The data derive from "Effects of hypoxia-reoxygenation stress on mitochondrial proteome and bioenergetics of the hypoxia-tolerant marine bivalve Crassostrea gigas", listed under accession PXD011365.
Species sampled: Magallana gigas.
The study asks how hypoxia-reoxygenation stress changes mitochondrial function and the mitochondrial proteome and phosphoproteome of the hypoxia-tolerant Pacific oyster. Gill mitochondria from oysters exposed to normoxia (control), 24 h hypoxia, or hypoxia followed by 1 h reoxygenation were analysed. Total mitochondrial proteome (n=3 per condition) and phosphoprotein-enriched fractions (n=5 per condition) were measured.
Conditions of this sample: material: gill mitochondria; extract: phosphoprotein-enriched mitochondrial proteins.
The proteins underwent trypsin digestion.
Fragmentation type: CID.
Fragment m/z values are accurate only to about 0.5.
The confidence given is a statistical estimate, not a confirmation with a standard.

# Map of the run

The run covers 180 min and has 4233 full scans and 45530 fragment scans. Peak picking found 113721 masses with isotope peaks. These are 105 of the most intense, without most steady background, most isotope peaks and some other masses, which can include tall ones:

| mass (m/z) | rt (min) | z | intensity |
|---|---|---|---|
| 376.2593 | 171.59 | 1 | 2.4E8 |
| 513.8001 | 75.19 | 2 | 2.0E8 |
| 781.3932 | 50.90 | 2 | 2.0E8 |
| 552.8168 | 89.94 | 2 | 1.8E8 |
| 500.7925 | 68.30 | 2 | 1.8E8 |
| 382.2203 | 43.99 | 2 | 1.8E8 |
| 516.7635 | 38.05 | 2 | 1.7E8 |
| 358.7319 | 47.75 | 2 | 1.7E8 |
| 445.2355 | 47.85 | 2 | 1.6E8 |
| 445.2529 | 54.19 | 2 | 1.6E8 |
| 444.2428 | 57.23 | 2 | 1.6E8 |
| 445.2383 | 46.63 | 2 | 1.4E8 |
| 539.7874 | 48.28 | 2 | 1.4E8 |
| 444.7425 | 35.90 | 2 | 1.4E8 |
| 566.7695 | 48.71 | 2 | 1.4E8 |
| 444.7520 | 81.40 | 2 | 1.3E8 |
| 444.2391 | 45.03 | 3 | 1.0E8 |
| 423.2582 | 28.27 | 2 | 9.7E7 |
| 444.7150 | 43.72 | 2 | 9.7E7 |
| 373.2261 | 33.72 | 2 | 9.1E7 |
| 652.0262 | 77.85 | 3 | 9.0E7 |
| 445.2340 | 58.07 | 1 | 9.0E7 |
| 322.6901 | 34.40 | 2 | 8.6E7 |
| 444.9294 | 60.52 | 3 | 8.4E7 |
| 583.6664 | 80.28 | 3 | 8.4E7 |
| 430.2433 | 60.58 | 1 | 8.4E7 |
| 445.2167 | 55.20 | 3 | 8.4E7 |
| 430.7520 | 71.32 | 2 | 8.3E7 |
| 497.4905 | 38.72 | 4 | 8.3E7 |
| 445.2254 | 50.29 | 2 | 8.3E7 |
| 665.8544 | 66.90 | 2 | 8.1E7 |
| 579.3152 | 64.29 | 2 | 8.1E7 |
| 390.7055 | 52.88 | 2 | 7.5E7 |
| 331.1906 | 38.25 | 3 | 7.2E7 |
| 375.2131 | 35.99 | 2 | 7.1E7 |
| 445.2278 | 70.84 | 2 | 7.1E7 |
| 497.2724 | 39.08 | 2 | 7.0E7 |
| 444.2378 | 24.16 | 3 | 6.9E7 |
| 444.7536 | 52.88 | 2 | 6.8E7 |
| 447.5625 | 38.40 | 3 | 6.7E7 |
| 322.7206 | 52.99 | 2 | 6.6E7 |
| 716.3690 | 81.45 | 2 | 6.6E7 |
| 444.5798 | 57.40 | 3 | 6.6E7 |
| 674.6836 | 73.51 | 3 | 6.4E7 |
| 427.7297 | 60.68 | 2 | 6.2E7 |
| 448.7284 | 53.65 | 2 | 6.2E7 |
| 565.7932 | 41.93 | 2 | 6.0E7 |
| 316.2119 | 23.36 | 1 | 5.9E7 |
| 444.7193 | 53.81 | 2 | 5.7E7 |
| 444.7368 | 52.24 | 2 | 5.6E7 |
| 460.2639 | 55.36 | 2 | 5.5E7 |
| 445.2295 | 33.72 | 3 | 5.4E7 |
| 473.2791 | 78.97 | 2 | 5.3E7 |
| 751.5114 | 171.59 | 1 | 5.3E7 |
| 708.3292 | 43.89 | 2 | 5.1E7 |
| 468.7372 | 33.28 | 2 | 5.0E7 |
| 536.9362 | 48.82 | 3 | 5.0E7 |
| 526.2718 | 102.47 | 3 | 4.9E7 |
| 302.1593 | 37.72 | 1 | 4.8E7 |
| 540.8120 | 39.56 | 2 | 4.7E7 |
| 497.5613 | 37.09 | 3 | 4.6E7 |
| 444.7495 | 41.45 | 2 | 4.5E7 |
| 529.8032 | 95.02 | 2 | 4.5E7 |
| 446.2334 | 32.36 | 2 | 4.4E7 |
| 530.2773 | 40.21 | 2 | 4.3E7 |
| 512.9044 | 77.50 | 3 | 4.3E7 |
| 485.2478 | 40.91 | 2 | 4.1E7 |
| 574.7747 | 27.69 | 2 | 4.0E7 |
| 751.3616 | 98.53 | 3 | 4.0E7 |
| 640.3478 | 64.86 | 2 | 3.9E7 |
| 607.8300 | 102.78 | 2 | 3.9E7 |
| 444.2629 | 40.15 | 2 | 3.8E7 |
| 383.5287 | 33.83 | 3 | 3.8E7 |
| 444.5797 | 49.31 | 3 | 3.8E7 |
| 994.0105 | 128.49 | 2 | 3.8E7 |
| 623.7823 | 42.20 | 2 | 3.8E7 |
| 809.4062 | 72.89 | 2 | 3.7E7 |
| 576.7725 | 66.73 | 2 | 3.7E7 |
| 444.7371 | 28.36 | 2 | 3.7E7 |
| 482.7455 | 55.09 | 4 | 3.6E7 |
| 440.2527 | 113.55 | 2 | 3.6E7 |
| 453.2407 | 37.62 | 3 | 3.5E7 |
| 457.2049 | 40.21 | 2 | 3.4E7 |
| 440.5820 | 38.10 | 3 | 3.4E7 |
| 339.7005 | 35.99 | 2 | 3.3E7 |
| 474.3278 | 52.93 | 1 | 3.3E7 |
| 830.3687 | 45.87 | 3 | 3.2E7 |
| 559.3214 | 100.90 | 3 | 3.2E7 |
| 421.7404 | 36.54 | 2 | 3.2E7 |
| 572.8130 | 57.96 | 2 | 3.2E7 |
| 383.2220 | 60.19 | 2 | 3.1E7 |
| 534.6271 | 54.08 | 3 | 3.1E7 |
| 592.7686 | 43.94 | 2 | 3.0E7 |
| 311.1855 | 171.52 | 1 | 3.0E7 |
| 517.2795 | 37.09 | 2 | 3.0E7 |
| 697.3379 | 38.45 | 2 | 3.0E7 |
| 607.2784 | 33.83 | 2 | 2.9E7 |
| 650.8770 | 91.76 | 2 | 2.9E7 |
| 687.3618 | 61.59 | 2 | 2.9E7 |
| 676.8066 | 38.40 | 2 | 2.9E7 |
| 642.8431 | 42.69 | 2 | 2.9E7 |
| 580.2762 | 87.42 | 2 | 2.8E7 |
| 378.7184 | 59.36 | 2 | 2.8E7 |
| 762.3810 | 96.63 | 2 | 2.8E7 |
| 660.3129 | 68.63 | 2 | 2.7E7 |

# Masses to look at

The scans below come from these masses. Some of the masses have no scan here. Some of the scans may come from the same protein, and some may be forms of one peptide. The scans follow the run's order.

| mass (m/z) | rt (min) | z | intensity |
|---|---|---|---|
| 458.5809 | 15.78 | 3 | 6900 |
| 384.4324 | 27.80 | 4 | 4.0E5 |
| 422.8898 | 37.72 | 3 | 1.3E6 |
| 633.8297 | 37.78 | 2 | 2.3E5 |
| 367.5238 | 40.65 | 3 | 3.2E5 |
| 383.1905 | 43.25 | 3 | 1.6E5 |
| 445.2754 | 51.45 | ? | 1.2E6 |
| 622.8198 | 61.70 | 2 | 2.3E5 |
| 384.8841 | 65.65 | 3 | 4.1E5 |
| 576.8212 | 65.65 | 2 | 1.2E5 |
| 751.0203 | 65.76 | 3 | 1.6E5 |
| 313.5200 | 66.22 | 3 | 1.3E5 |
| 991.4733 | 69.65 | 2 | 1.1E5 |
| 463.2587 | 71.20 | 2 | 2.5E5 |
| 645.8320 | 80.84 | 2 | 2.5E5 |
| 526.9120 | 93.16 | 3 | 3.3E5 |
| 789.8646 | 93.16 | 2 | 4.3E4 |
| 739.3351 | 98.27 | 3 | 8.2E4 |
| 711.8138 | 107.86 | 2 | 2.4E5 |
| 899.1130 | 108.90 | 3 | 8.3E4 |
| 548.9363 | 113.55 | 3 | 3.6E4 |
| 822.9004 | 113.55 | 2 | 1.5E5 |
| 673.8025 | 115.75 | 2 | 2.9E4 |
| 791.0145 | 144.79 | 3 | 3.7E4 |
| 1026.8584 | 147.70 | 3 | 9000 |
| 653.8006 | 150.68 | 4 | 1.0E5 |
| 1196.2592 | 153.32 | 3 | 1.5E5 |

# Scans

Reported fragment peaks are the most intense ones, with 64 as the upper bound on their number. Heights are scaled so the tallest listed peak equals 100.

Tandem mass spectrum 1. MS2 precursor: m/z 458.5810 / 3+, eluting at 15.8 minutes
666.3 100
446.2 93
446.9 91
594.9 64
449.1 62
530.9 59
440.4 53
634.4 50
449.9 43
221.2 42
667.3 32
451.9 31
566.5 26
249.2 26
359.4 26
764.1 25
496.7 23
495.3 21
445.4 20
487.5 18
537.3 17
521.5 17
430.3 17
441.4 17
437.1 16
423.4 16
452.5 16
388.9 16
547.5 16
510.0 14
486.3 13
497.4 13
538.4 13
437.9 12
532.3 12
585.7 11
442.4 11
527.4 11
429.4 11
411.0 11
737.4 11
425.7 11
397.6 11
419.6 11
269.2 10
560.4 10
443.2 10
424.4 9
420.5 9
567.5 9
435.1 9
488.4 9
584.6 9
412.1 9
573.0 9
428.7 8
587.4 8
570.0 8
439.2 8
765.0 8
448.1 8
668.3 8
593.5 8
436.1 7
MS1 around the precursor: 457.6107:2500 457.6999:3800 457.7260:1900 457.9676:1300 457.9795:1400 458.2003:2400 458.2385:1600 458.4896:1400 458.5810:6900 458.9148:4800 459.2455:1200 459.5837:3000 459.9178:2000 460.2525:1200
Interpretation: ANGASVHVGIHPSK
Probability: 65%
Next best: other, 35%
From: 60S ribosomal protein L26 (CGI_10028812, K1QJ08, Magallana gigas), if the peptide is right
Fragment matches:
* 437.9 = y8^2+
* 487.5 = y9^2+
* 530.9 = y10^2+
* 566.5 = y11^2+
* 594.9 = y12^2+
* 737.4 = y7

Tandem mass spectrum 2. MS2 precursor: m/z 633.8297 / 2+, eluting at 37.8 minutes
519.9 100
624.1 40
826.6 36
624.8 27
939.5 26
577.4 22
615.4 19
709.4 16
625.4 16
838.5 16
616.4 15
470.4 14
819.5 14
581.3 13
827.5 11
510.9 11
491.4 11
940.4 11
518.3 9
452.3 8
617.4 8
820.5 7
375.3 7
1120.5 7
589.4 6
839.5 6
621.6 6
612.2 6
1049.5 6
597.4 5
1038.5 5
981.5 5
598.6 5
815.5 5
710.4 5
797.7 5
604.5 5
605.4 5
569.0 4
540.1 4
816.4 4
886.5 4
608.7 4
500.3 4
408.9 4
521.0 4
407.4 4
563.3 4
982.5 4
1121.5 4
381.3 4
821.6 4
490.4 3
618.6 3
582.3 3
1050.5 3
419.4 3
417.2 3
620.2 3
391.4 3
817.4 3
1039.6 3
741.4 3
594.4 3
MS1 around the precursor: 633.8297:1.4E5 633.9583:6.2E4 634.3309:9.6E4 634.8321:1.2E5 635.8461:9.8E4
Interpretation: LDVTEKEAYAK
Probability: 99%
From: NADH dehydrogenase [ubiquinone] 1 alpha subcomplex subunit 6 (A0A8W8IPF4, Magallana gigas)
Fragment matches:
* 381.3 = y3
* 452.3 = y4
* 470.4 = y8^2+
* 510.9 = y9-H2O^2+
* 519.9 = y9^2+
* 563.3 = y5-H2O
* 577.4 = y10^2+
* 581.3 = y5
* 582.3 = y5 isotope
* 624.8 = p-H2O^2+
* 709.4 = y6
* 710.4 = y6 isotope
* 815.5 = b7
* 838.5 = y7
* 839.5 = y7 isotope
* 886.5 = b8
* 939.5 = y8
* 940.4 = y8 isotope
* 1038.5 = y9
* 1039.6 = y9 isotope
* 1049.5 = b9
* 1050.5 = b9 isotope
* 1120.5 = b10
* 1121.5 = b10 isotope

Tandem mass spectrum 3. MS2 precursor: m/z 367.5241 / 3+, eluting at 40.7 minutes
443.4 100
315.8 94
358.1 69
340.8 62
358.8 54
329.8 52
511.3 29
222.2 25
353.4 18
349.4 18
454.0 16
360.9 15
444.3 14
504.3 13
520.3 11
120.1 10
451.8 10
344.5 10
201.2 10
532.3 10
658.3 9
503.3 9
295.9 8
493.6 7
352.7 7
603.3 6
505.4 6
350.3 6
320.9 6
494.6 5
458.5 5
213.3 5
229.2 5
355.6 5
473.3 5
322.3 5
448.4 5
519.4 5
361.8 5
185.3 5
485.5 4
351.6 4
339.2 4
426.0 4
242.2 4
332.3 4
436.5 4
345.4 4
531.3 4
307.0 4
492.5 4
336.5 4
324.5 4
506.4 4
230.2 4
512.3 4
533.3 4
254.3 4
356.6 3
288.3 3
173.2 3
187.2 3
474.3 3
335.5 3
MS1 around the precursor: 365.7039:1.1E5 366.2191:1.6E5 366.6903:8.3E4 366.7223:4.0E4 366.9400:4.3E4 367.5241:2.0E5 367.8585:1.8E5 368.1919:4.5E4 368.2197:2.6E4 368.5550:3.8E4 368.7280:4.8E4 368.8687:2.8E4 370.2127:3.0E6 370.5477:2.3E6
Interpretation: no reliable match

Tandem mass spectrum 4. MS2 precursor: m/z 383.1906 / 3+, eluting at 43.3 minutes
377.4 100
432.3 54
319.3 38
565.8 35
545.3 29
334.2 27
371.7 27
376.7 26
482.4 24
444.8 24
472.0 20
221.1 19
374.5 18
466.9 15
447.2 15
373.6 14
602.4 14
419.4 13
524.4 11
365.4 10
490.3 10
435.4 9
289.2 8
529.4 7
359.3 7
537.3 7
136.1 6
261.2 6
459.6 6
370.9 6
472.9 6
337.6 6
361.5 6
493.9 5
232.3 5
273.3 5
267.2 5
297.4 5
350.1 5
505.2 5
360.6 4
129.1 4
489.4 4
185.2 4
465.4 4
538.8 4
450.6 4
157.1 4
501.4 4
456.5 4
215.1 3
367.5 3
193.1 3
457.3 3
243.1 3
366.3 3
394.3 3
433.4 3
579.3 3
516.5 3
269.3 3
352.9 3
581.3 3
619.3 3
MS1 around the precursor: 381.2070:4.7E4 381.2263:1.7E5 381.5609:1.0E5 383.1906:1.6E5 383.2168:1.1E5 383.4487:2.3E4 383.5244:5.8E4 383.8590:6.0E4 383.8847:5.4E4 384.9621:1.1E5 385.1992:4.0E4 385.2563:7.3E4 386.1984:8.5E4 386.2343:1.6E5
Interpretation: no peptide assigned

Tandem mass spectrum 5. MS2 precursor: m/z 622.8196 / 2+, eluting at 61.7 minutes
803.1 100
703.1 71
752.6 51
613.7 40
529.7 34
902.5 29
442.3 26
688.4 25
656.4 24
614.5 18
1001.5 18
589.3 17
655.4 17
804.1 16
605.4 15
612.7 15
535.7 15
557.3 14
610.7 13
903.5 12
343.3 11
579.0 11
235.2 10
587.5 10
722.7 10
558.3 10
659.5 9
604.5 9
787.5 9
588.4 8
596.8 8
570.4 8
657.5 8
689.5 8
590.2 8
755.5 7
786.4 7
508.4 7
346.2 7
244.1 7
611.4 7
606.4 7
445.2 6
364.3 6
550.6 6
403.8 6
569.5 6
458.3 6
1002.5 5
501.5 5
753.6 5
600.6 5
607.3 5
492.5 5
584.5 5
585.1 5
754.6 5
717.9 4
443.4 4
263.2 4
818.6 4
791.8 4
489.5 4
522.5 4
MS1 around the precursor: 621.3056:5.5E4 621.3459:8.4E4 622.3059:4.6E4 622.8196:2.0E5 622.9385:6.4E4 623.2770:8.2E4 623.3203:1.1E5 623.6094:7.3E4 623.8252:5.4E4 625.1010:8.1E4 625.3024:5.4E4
Interpretation: NEVDVVM[+15.9949]PGLR
Probability: 99%
From: Uncharacterized protein (CGI_10025666, K1QWT7, Magallana gigas)
Fragment matches:
* 244.1 = b2
* 343.3 = b3
* 442.3 = y4
* 443.4 = y4 isotope
* 458.3 = b4
* 501.5 = y9^2+
* 557.3 = b5
* 589.3 = y5
* 590.2 = y5 isotope
* 613.7 = p-H2O^2+
* 656.4 = b6
* 657.5 = b6 isotope
* 688.4 = y6
* 689.5 = y6 isotope
* 786.4 = b7-NH3
* 787.5 = y7
* 902.5 = y8
* 903.5 = y8 isotope
* 1001.5 = y9
* 1002.5 = y9 isotope

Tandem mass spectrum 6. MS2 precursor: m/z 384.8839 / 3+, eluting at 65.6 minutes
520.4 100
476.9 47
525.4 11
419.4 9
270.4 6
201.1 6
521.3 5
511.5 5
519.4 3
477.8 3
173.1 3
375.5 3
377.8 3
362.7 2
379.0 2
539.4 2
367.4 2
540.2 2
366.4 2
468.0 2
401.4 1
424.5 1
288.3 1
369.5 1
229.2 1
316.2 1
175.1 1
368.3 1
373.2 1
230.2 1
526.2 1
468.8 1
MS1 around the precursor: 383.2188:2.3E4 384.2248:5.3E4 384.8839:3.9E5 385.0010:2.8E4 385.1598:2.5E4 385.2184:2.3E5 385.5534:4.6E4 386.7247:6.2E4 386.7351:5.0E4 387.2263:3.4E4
Interpretation: ISDLGLHELR
Probability: 99%
From: ABC-type glutathione-S-conjugate transporter (A0A8W8KKZ6, Magallana gigas)
Fragment matches:
* 173.1 = a2
* 201.1 = b2
* 362.7 = y6^2+
* 419.4 = y7^2+
* 476.9 = y8^2+
* 520.4 = y9^2+

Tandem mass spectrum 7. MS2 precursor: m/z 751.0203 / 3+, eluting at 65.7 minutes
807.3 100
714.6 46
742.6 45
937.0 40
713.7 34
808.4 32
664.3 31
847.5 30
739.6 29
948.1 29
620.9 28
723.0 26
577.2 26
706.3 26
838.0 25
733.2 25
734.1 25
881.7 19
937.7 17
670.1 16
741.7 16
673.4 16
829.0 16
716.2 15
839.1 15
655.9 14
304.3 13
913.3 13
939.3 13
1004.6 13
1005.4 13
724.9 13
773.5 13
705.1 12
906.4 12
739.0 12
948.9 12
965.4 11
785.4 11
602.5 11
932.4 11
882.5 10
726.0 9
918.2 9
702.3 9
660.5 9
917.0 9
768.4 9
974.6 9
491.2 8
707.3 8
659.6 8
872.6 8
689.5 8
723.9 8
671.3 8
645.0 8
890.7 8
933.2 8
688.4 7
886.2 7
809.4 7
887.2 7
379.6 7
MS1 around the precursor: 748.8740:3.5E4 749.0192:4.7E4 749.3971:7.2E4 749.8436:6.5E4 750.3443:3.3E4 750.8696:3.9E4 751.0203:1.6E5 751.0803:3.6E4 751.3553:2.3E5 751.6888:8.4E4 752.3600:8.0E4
Interpretation: DGAIDQNAKPYATVTESADER
Probability: 99%
From: Transmembrane protein 242 (A0A8W8JG66, Magallana gigas)
Fragment matches:
* 304.3 = y2
* 577.2 = y5
* 664.3 = b13-H2O^2+ or y18-H2O^3+
* 670.1 = y12^2+ or y18^3+
* 673.4 = b13^2+
* 688.4 = y6-H2O
* 706.3 = y6
* 707.3 = y6 isotope
* 713.7 = b14-H2O^2+
* 723.0 = b14^2+
* 768.4 = b8-NH3
* 773.5 = b15^2+
* 785.4 = b8
* 807.3 = y7
* 808.4 = y7 isotope
* 838.0 = b16^2+
* 872.6 = b17-H2O^2+
* 881.7 = b17^2+ or y16-H2O^2+
* 890.7 = y16^2+
* 906.4 = y8
* 913.3 = b9
* 917.0 = b18^2+
* 948.1 = y17^2+
* 974.6 = b19^2+
* 1004.6 = y18^2+

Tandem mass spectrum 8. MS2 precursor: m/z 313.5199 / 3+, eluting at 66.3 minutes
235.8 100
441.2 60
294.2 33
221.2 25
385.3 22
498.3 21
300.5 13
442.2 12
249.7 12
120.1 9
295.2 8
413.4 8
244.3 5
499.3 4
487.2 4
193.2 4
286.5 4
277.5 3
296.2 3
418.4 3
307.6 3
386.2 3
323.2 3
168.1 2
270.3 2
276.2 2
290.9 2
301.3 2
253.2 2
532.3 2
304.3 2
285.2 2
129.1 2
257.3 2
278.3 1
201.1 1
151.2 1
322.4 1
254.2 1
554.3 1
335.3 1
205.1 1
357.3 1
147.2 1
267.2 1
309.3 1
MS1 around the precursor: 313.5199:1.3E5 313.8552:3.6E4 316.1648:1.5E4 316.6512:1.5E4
Interpretation: LRDIFFK
Probability: 99%
From: Calcium-dependent protein kinase 31 (CGI_10015881, K1R8M9, Magallana gigas)
Fragment matches:
* 120.1 = Imm-F
* 193.2 = b3^2+
* 221.2 = y3^2+
* 249.7 = b4^2+
* 253.2 = b2-NH3
* 270.3 = b2
* 294.2 = y2
* 323.2 = b5^2+
* 385.3 = b3
* 386.2 = b3 isotope
* 413.4 = y6^2+
* 441.2 = y3
* 442.2 = y3 isotope
* 498.3 = b4
* 499.3 = b4 isotope

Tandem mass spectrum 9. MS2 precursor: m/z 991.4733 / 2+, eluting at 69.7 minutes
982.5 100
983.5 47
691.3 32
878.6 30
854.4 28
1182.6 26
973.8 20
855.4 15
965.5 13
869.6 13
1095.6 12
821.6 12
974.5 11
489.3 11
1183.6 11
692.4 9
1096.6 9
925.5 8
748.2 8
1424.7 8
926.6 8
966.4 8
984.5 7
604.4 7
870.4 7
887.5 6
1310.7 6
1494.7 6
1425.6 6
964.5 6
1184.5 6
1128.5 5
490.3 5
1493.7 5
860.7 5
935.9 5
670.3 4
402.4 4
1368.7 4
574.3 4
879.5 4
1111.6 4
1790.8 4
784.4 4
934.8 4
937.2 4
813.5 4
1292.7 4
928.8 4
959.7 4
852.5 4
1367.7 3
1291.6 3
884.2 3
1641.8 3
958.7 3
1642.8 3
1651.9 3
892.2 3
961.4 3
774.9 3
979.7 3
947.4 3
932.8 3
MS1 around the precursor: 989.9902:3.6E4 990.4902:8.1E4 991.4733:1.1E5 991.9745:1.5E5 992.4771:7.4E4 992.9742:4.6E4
Interpretation: ILNGC[+57.0215]GGQSIGAYSDSAGVR
Probability: 99%
From: alanine transaminase (CGI_10016485, K1QAF3, Magallana gigas)
Fragment matches:
* 489.3 = y5
* 604.4 = y6
* 691.3 = y7
* 692.4 = y7 isotope
* 821.6 = y17^2+
* 854.4 = y8
* 855.4 = y8 isotope
* 869.6 = y18-H2O^2+
* 878.6 = y18^2+
* 887.5 = b9
* 925.5 = y9
* 964.5 = y10-H2O
* 965.5 = y10-NH3
* 966.4 = y10-NH3 isotope
* 1095.6 = y11
* 1096.6 = y11 isotope
* 1111.6 = b12-NH3
* 1128.5 = b12
* 1182.6 = y12
* 1183.6 = y12 isotope
* 1291.6 = b13
* 1292.7 = y13-H2O
* 1310.7 = y13
* 1367.7 = y14
* 1424.7 = y15
* 1425.6 = y15 isotope
* 1493.7 = b15
* 1494.7 = b15 isotope
* 1641.8 = y17
* 1642.8 = y17 isotope
* 1651.9 = b17
* 1790.8 = b19-NH3

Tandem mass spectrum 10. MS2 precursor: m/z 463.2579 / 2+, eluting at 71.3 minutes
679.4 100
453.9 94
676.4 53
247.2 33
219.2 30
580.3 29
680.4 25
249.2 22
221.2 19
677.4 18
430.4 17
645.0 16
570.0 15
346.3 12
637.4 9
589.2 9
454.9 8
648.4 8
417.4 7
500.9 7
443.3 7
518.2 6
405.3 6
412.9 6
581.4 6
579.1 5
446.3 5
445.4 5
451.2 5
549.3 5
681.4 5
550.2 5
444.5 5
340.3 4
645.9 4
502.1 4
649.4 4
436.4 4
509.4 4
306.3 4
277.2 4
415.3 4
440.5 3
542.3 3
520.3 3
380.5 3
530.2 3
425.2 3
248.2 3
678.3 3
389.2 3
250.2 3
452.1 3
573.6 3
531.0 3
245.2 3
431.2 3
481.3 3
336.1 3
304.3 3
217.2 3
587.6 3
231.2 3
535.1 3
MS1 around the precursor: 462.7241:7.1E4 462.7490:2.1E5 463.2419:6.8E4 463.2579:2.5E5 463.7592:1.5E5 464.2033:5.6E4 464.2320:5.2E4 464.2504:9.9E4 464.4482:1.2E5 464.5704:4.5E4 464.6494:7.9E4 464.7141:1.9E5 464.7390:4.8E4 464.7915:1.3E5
Interpretation: FVVYIER
Probability: 65%
Next best: other, 35%
From: 60S ribosomal protein L26 (CGI_10028812, K1QJ08, Magallana gigas), if the peptide is right
Fragment matches:
* 219.2 = a2
* 247.2 = b2
* 304.3 = y2
* 346.3 = b3
* 417.4 = y3
* 453.9 = p-H2O^2+
* 509.4 = b4
* 580.3 = y4
* 581.4 = y4 isotope
* 679.4 = y5
* 680.4 = y5 isotope

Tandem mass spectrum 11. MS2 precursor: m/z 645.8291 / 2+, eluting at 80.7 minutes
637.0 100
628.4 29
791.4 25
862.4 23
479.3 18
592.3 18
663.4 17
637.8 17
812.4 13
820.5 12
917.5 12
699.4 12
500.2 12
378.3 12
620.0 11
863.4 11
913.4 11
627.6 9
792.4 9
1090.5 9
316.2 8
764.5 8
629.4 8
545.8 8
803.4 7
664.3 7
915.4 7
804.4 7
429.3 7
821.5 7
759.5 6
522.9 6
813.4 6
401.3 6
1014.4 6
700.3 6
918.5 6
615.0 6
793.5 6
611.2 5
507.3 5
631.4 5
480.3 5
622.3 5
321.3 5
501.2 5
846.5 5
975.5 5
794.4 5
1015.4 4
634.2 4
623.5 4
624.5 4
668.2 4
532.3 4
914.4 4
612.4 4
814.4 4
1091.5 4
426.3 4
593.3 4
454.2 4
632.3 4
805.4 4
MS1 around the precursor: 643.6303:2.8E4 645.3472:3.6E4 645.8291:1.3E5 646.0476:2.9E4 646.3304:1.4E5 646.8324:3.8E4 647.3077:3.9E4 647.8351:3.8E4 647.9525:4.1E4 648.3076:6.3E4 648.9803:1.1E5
Interpretation: AEDLAQALTGSSK
Probability: 99%
From: a variant or close relative of Aminomethyltransferase (A0A8W8M088, Magallana gigas)
Fragment matches:
* 316.2 = b3
* 321.3 = y3
* 378.3 = y4
* 401.3 = a4
* 429.3 = b4
* 479.3 = y5
* 480.3 = y5 isotope
* 500.2 = b5
* 501.2 = b5 isotope
* 592.3 = y6
* 593.3 = y6 isotope
* 628.4 = b6
* 629.4 = b6 isotope
* 637.0 = p-H2O^2+
* 663.4 = y7
* 664.3 = y7 isotope
* 699.4 = b7
* 700.3 = b7 isotope
* 791.4 = y8
* 792.4 = y8 isotope
* 812.4 = b8
* 813.4 = b8 isotope
* 862.4 = y9
* 863.4 = y9 isotope
* 913.4 = b9
* 914.4 = b9 isotope
* 975.5 = y10
* 1090.5 = y11
* 1091.5 = y11 isotope

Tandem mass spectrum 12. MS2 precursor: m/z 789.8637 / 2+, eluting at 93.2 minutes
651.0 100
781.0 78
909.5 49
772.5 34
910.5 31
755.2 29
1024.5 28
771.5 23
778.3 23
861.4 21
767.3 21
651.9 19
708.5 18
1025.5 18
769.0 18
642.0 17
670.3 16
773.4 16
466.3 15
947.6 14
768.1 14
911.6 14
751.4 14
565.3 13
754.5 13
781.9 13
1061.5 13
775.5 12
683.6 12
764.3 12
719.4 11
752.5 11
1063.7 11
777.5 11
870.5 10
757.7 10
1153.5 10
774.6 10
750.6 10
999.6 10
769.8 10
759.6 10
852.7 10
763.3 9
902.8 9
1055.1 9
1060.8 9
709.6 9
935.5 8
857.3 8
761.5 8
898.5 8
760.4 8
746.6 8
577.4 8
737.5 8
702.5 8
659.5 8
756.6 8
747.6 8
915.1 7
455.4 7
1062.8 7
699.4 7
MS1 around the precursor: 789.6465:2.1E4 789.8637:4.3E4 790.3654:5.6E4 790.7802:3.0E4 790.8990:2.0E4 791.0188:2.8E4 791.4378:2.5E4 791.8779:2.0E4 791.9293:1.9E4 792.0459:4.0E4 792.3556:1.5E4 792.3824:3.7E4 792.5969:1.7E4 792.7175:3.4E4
Interpretation: YDFEDGTWVYKR
Probability: 99%
From: ferroxidase (A0A8W8I1J6, Magallana gigas)
Fragment matches:
* 455.4 = y7^2+
* 466.3 = y3
* 565.3 = y4
* 577.4 = y9^2+
* 651.0 = y10^2+
* 670.3 = b5
* 708.5 = y11^2+
* 751.4 = y5
* 781.0 = p-H2O^2+
* 909.5 = y7
* 910.5 = y7 isotope
* 1024.5 = y8
* 1025.5 = y8 isotope
* 1153.5 = y9

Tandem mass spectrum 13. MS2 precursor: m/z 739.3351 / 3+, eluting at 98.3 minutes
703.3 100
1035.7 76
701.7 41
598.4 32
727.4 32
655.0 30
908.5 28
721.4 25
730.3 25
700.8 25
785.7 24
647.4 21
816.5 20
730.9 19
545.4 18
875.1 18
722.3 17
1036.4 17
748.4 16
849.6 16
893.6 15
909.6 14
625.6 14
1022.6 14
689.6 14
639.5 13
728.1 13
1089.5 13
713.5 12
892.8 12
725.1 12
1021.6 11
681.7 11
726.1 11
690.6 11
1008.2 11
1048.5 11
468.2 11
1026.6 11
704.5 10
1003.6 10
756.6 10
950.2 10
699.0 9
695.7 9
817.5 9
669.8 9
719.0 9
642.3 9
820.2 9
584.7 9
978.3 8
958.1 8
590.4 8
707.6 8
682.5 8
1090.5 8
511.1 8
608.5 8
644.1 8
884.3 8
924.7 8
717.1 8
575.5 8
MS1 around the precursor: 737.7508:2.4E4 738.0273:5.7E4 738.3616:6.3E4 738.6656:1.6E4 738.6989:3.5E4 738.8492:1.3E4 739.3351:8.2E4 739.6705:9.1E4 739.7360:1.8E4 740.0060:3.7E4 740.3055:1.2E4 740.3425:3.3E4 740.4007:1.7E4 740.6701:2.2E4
Interpretation: DGHPSNPDDIFLC[+57.0215]TGASDGIK
Probability: 99%
From: alanine transaminase (CGI_10016485, K1QAF3, Magallana gigas)
Fragment matches:
* 590.4 = y6
* 598.4 = b11^2+
* 647.4 = y7
* 655.0 = b12^2+
* 699.0 = y13^2+
* 748.4 = y8
* 756.6 = y14^2+
* 785.7 = b14^2+
* 849.6 = b16^2+
* 908.5 = y9
* 909.6 = y9 isotope
* 1021.6 = y10
* 1022.6 = y19^2+
* 1035.7 = b20^2+
* 1048.5 = b10

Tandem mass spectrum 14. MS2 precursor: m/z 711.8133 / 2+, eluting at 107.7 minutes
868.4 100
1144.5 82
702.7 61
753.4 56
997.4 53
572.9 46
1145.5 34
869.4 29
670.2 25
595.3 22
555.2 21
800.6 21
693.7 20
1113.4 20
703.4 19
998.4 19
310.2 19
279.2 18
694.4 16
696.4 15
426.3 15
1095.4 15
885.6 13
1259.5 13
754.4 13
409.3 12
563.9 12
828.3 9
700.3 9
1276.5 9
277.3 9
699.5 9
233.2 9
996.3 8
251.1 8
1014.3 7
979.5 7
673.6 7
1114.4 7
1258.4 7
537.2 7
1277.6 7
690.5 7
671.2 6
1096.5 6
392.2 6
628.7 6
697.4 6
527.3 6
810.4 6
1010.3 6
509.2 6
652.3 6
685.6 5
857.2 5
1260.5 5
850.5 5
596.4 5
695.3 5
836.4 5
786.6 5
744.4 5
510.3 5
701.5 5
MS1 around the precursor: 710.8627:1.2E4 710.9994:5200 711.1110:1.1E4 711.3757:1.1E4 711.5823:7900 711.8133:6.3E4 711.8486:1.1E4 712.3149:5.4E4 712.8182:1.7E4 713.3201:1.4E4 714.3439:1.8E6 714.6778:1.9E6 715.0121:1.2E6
Compared with scan 12, this peptide measures about 156.10 Da lighter. The peaks in common include that scan's b5. Shifted by that mass: that scan's y3 to 310.2 (y2 here), y4 to 409.3 (y3 here), y5 to 595.3 (y4 here), y7 to 753.4 (y6 here), y8 to 868.4 (y7 here).
Interpretation: YDFEDGTWVYK
Probability: 99%
From: ferroxidase (A0A8W8I1J6, Magallana gigas)
Fragment matches:
* 251.1 = a2
* 279.2 = b2
* 310.2 = y2
* 392.2 = y3-NH3
* 409.3 = y3
* 426.3 = b3
* 527.3 = a4
* 537.2 = b4-H2O
* 555.2 = b4
* 563.9 = y9-H2O^2+
* 572.9 = y9^2+
* 595.3 = y4
* 596.4 = y4 isotope
* 652.3 = b5-H2O
* 670.2 = b5
* 671.2 = b5 isotope
* 696.4 = y5
* 697.4 = y5 isotope
* 702.7 = p-H2O^2+
* 753.4 = y6
* 754.4 = y6 isotope
* 810.4 = b7-H2O
* 828.3 = b7
* 850.5 = y7-H2O
* 868.4 = y7
* 869.4 = y7 isotope
* 979.5 = y8-H2O
* 997.4 = y8
* 998.4 = y8 isotope
* 1014.3 = b8
* 1095.4 = b9-H2O
* 1113.4 = b9
* 1114.4 = b9 isotope
* 1144.5 = y9
* 1145.5 = y9 isotope
* 1258.4 = b10-H2O
* 1259.5 = y10
* 1260.5 = y10 isotope
* 1276.5 = b10
* 1277.6 = b10 isotope

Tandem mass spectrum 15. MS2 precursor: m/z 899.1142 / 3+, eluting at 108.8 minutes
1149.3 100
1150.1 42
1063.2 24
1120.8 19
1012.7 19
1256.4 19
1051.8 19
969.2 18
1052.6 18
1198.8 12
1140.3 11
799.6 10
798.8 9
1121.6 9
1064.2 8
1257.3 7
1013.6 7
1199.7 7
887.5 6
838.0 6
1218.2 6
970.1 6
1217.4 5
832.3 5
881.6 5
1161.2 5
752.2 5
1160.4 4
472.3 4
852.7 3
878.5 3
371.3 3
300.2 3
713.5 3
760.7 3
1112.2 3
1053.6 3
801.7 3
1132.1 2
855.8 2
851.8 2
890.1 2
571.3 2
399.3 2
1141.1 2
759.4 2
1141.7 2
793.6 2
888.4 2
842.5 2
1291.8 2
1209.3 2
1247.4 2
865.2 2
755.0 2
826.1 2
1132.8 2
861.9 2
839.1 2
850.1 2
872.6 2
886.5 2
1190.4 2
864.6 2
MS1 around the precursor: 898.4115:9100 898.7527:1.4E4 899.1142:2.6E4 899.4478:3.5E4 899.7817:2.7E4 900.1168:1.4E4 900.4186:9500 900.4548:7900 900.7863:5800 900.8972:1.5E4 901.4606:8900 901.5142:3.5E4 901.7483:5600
Interpretation: LADVGDTSFSTVSEVAC[+71.0371]GGDLKPSIR
Probability: 45%
Next best: other, 55%
From: Uncharacterized protein (CGI_10025666, K1QWT7, Magallana gigas), if the peptide is right
Fragment matches:
* 300.2 = b3
* 399.3 = b4
* 472.3 = y4
* 571.3 = b6
* 713.5 = y6
* 752.2 = y14^2+
* 759.4 = b8
* 799.6 = y23^3+
* 801.7 = y15^2+
* 851.8 = y16^2+
* 969.2 = y18^2+
* 1012.7 = y19^2+
* 1063.2 = y20^2+
* 1120.8 = y21^2+
* 1140.3 = y22-H2O^2+
* 1149.3 = y22^2+
* 1161.2 = b23^2+
* 1198.8 = y23^2+
* 1256.4 = y24^2+

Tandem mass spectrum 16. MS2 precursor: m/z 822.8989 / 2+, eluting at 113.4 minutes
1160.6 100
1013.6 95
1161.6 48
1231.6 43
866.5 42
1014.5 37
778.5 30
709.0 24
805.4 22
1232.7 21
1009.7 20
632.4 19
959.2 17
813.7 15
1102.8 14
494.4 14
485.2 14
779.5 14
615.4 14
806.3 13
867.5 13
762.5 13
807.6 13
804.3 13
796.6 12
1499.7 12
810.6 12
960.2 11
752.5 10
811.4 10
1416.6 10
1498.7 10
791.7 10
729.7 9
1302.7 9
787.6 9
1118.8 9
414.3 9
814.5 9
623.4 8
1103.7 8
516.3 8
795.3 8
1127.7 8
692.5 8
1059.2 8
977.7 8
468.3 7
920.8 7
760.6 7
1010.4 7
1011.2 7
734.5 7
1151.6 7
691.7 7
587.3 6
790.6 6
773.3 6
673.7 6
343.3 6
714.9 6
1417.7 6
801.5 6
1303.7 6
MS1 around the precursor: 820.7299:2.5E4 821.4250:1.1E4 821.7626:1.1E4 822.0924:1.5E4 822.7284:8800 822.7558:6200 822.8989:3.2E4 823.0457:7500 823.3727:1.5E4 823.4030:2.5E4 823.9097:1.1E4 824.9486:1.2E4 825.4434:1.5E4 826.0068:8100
Interpretation: VENAAFFNEESFLK
Probability: 99%
From: Uncharacterized protein (CGI_10025666, K1QWT7, Magallana gigas)
Fragment matches:
* 343.3 = b3
* 414.3 = b4
* 468.3 = b5-NH3
* 485.2 = b5
* 494.4 = y4
* 615.4 = b6-NH3
* 623.4 = y5
* 632.4 = b6
* 709.0 = y12^2+
* 734.5 = y6-H2O
* 752.5 = y6
* 762.5 = b7-NH3
* 773.3 = y13^2+
* 779.5 = b7
* 866.5 = y7
* 867.5 = y7 isotope
* 1013.6 = y8
* 1014.5 = y8 isotope
* 1151.6 = b10
* 1160.6 = y9
* 1161.6 = y9 isotope
* 1231.6 = y10
* 1232.7 = y10 isotope
* 1302.7 = y11
* 1303.7 = y11 isotope
* 1416.6 = y12
* 1417.7 = y12 isotope
* 1498.7 = b13

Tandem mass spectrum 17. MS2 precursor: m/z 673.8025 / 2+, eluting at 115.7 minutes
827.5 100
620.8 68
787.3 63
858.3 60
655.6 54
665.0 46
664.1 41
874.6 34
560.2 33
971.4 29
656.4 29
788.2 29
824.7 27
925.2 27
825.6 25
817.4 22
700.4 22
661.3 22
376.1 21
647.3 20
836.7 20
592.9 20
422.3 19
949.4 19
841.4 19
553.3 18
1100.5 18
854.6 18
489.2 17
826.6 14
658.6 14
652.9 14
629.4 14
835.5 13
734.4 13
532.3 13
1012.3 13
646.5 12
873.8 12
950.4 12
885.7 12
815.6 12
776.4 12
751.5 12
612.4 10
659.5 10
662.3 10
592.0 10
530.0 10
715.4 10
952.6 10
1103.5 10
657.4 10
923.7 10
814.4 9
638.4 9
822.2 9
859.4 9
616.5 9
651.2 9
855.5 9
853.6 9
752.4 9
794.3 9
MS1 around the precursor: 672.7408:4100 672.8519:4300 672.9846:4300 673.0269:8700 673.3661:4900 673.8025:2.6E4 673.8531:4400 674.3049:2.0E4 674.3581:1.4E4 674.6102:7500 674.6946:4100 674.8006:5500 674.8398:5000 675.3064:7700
Interpretation: DMELASFMSTSK
Probability: 99%
From: alanine transaminase (CGI_10016485, K1QAF3, Magallana gigas)
Fragment matches:
* 376.1 = b3
* 422.3 = y4
* 489.2 = b4
* 532.3 = a5
* 553.3 = y5
* 560.2 = b5
* 647.3 = b6
* 665.0 = p-H2O^2+
* 700.4 = y6
* 776.4 = b7-H2O
* 787.3 = y7
* 788.2 = y7 isotope
* 794.3 = b7
* 858.3 = y8
* 859.4 = y8 isotope
* 971.4 = y9
* 1012.3 = b9
* 1100.5 = y10

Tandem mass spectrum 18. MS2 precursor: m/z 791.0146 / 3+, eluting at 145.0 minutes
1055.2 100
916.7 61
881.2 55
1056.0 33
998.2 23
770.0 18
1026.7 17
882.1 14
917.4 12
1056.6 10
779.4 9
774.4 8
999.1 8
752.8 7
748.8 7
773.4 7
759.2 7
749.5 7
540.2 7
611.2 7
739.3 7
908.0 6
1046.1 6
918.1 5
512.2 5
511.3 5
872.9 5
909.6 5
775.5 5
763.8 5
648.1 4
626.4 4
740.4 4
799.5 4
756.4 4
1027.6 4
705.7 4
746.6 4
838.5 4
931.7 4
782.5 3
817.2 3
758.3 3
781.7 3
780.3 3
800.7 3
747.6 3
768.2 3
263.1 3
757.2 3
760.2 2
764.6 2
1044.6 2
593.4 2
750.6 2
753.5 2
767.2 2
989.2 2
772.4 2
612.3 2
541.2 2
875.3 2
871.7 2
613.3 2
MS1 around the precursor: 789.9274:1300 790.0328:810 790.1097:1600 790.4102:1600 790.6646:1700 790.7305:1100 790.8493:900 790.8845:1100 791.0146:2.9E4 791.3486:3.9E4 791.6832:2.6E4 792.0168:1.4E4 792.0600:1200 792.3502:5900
Interpretation: DM[+15.9949]GGYAYTSDFTHAVIDNLQH
Probability: 99%
From: Isocitrate dehydrogenase [NAD] subunit, mitochondrial (CGI_10026892, K1QVI0, Magallana gigas)
Fragment matches:
* 263.1 = b2
* 511.3 = y4
* 540.2 = b5
* 541.2 = b5 isotope
* 611.2 = b6
* 612.3 = b6 isotope
* 626.4 = y5
* 739.3 = y6
* 748.8 = y13^2+
* 767.2 = b14^2+
* 774.4 = b7
* 775.5 = b7 isotope
* 799.5 = y14^2+
* 838.5 = y7
* 875.3 = b8
* 881.2 = y15^2+
* 909.6 = y8
* 916.7 = y16^2+
* 998.2 = y17^2+
* 1026.7 = y18^2+
* 1055.2 = y19^2+

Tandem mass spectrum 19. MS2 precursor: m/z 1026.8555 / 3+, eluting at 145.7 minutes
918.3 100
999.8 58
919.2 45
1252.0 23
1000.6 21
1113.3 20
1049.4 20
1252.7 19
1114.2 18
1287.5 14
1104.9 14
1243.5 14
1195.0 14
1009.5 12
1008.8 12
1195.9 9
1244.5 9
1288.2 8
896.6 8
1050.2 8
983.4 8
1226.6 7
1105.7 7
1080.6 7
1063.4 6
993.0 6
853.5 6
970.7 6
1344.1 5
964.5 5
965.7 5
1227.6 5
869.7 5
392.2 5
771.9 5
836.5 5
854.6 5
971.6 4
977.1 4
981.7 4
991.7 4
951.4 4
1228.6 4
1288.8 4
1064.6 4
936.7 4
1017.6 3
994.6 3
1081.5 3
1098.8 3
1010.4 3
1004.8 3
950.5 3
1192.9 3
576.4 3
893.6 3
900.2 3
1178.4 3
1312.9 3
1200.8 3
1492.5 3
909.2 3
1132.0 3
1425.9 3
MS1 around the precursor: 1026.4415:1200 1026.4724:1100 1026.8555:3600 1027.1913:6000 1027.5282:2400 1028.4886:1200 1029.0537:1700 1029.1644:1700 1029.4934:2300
Interpretation: DLYLANYQVYPPVEDQAKPLTN[+0.9840]LQER
Probability: 40%
Next best: DLYLANYQVYPPVEDQ[+0.9840]AKPLTNLQER, 20%; DLYLANYQVYPPVEDQAKPLTNLQ[+0.9840]ER, 10%; DLYLANYQ[+0.9840]VYPPVEDQAKPLTNLQER, 10%; other, 20%
From: Beta-arrestin-1 (CGI_10017761, K1QR59, Magallana gigas), if the peptide is right
Fragment matches for the first candidate:
* 392.2 = b3
* 576.4 = b5
* 771.9 = y13^2+
* 853.5 = b7
* 896.6 = y23^3+
* 918.3 = y16^2+
* 964.5 = b8-NH3
* 999.8 = y17^2+
* 1049.4 = y18^2+
* 1080.6 = b9
* 1081.5 = b9 isotope
* 1104.9 = y19-H2O^2+ or y19-NH3^2+
* 1113.3 = y19^2+
* 1195.0 = y20^2+
* 1226.6 = b10-NH3
* 1227.6 = b10-NH3 isotope
* 1243.5 = b10
* 1244.5 = b10 isotope
* 1252.0 = y21^2+
* 1287.5 = y22^2+
* 1344.1 = y23^2+
* 1425.9 = y24^2+

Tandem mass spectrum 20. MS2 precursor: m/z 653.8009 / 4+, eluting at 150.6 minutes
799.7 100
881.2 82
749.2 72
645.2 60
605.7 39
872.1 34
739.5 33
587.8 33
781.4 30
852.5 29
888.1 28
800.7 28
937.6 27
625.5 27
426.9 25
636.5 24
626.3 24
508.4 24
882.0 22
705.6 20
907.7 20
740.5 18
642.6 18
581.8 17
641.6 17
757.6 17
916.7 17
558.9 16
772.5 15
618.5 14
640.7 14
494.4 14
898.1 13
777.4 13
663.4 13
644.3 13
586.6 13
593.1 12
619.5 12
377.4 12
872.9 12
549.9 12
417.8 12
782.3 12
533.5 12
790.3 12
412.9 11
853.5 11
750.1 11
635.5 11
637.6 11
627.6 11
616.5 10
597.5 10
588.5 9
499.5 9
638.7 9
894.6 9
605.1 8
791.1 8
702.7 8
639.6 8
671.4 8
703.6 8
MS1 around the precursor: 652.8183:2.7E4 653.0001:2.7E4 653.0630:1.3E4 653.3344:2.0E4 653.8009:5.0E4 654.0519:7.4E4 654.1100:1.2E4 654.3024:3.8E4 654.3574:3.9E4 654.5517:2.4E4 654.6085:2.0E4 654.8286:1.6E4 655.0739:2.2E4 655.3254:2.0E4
Relative to scan 18, this peptide measures about 241.15 Da heavier. The peaks in common include scan 18's y6, y13^2+, y14^2+, y15^2+ and y16^2+. Shifted by that mass, divided by the ion's charge: that scan's b5 to 781.4 (b7 here), b14^2+ to 888.1 (b16^2+ here).
Interpretation: TRDMGGYAYTSDFTHAVIDNLQH
Probability: 99%
From: Isocitrate dehydrogenase [NAD] subunit, mitochondrial (CGI_10026892, K1QVI0, Magallana gigas)
Fragment matches:
* 508.4 = b9^2+
* 558.9 = b10^2+
* 587.8 = y15^3+
* 618.5 = b6
* 705.6 = y12^2+
* 739.5 = y6
* 740.5 = y6 isotope
* 749.2 = y13^2+
* 781.4 = b7
* 782.3 = b7 isotope
* 799.7 = y14^2+
* 852.5 = b8 or b15^2+
* 881.2 = y15^2+
* 888.1 = b16^2+
* 916.7 = y16^2+
* 937.6 = b17^2+

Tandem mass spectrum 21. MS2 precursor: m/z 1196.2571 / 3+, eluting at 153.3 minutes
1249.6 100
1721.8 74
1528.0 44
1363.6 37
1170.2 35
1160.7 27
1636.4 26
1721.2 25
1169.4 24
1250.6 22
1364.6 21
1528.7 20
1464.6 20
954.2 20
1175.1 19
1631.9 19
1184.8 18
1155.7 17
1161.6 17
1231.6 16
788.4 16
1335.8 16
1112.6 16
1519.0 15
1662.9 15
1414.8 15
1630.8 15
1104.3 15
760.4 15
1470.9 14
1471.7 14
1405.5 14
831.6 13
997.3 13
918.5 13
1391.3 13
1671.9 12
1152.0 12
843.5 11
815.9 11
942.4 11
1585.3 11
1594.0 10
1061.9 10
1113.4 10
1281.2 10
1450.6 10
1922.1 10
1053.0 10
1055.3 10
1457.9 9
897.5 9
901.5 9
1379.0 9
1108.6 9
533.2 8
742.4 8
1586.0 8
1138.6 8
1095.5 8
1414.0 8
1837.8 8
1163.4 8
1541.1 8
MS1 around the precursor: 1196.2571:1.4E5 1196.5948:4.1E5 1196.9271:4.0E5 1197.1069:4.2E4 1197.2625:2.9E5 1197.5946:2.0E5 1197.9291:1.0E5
Interpretation: DVFQAAGVPVKFEEIYLSETNPSM[+15.9949]SANLDTAVK
Probability: 99%
From: Isocitrate dehydrogenase [NAD] subunit, mitochondrial (CGI_10026892, K1QVI0, Magallana gigas)
Fragment matches:
* 533.2 = y5
* 742.4 = y7-H2O
* 760.4 = y7
* 788.4 = b8
* 815.9 = b15^2+
* 897.5 = y17^2+ or b16^2+
* 901.5 = y24^3+ or y9-NH3
* 918.5 = y9
* 954.2 = b17^2+
* 1053.0 = b19-H2O^2+
* 1061.9 = b19^2+
* 1095.5 = b11-NH3
* 1112.6 = b11
* 1113.4 = b11 isotope
* 1155.7 = y21-H2O^2+
* 1160.7 = b21-H2O^2+
* 1169.4 = b21^2+
* 1231.6 = a12 or y12-H2O
* 1249.6 = y12
* 1250.6 = y12 isotope
* 1363.6 = y13
* 1364.6 = y13 isotope
* 1379.0 = b25^2+
* 1391.3 = y25-H2O^2+
* 1414.0 = b26^2+
* 1464.6 = y14
* 1528.0 = b28^2+
* 1541.1 = y29-NH3^2+
* 1585.3 = b29^2+
* 1630.8 = b15
* 1721.2 = b32^2+

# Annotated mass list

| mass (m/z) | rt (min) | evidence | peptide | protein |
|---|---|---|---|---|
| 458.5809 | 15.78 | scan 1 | ANGASVHVGIHPSK (uncertain) | 60S ribosomal protein L26 (K1QJ08), if the peptide is right |
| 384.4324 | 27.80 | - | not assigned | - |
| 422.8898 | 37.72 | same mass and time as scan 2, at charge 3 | LDVTEKEAYAK | NADH dehydrogenase [ubiquinone] 1 alpha subcomplex subunit 6 (A0A8W8IPF4) |
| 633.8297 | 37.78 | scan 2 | LDVTEKEAYAK | NADH dehydrogenase [ubiquinone] 1 alpha subcomplex subunit 6 (A0A8W8IPF4) |
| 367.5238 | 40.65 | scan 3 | not assigned | - |
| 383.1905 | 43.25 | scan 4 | not assigned | - |
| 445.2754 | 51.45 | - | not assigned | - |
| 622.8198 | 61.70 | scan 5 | NEVDVVM[+15.9949]PGLR | Uncharacterized protein (K1QWT7) |
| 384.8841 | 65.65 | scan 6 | ISDLGLHELR | ABC-type glutathione-S-conjugate transporter (A0A8W8KKZ6) |
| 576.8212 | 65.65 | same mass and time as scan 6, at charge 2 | ISDLGLHELR | ABC-type glutathione-S-conjugate transporter (A0A8W8KKZ6) |
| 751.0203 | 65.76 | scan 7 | DGAIDQNAKPYATVTESADER | Transmembrane protein 242 (A0A8W8JG66) |
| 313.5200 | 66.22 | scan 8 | LRDIFFK | Calcium-dependent protein kinase 31 (K1R8M9) |
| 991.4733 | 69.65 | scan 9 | ILNGC[+57.0215]GGQSIGAYSDSAGVR | alanine transaminase (K1QAF3) |
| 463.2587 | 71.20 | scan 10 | FVVYIER (uncertain) | 60S ribosomal protein L26 (K1QJ08), if the peptide is right |
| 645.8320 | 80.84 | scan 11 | AEDLAQALTGSSK | a variant or close relative of Aminomethyltransferase (A0A8W8M088) |
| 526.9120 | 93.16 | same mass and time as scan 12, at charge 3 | YDFEDGTWVYKR | ferroxidase (A0A8W8I1J6) |
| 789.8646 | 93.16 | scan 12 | YDFEDGTWVYKR | ferroxidase (A0A8W8I1J6) |
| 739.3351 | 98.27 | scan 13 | DGHPSNPDDIFLC[+57.0215]TGASDGIK | alanine transaminase (K1QAF3) |
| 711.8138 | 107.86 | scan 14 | YDFEDGTWVYK | ferroxidase (A0A8W8I1J6) |
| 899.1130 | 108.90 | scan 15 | LADVGDTSFSTVSEVAC[+71.0371]GGDLKPSIR (only a guess) | Uncharacterized protein (K1QWT7), if the peptide is right |
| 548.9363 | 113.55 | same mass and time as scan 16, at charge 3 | VENAAFFNEESFLK | Uncharacterized protein (K1QWT7) |
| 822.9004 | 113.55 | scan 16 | VENAAFFNEESFLK | Uncharacterized protein (K1QWT7) |
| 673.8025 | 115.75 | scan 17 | DMELASFMSTSK | alanine transaminase (K1QAF3) |
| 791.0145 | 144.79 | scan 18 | DM[+15.9949]GGYAYTSDFTHAVIDNLQH | Isocitrate dehydrogenase [NAD] subunit, mitochondrial (K1QVI0) |
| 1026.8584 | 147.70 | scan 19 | DLYLANYQVYPPVEDQAKPLTN[+0.9840]LQER (only a guess) | Beta-arrestin-1 (K1QR59), if the peptide is right |
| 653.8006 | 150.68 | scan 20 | TRDMGGYAYTSDFTHAVIDNLQH | Isocitrate dehydrogenase [NAD] subunit, mitochondrial (K1QVI0) |
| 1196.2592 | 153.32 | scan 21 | DVFQAAGVPVKFEEIYLSETNPSM[+15.9949]SANLDTAVK | Isocitrate dehydrogenase [NAD] subunit, mitochondrial (K1QVI0) |

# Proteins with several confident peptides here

- Scans 5 and 16: 2 peptides of Uncharacterized protein (CGI_10025666, K1QWT7, Magallana gigas). These scans cover residues 29-39 and 61-74 of its 301 residues. Scan 15 may belong here too.
- Scans 9, 13 and 17: 3 peptides of alanine transaminase (CGI_10016485, K1QAF3, Magallana gigas). These scans cover residues 108-127, 141-161 and 299-310 of its 492 residues.
- Scans 12 and 14: 2 peptides of ferroxidase (A0A8W8I1J6, Magallana gigas). These scans cover residues 131-142 of its 176 residues.
- Scans 18, 20 and 21: 3 peptides of Isocitrate dehydrogenase [NAD] subunit, mitochondrial (CGI_10026892, K1QVI0, Magallana gigas). These scans cover residues 286-318 and 577-599 of its 599 residues.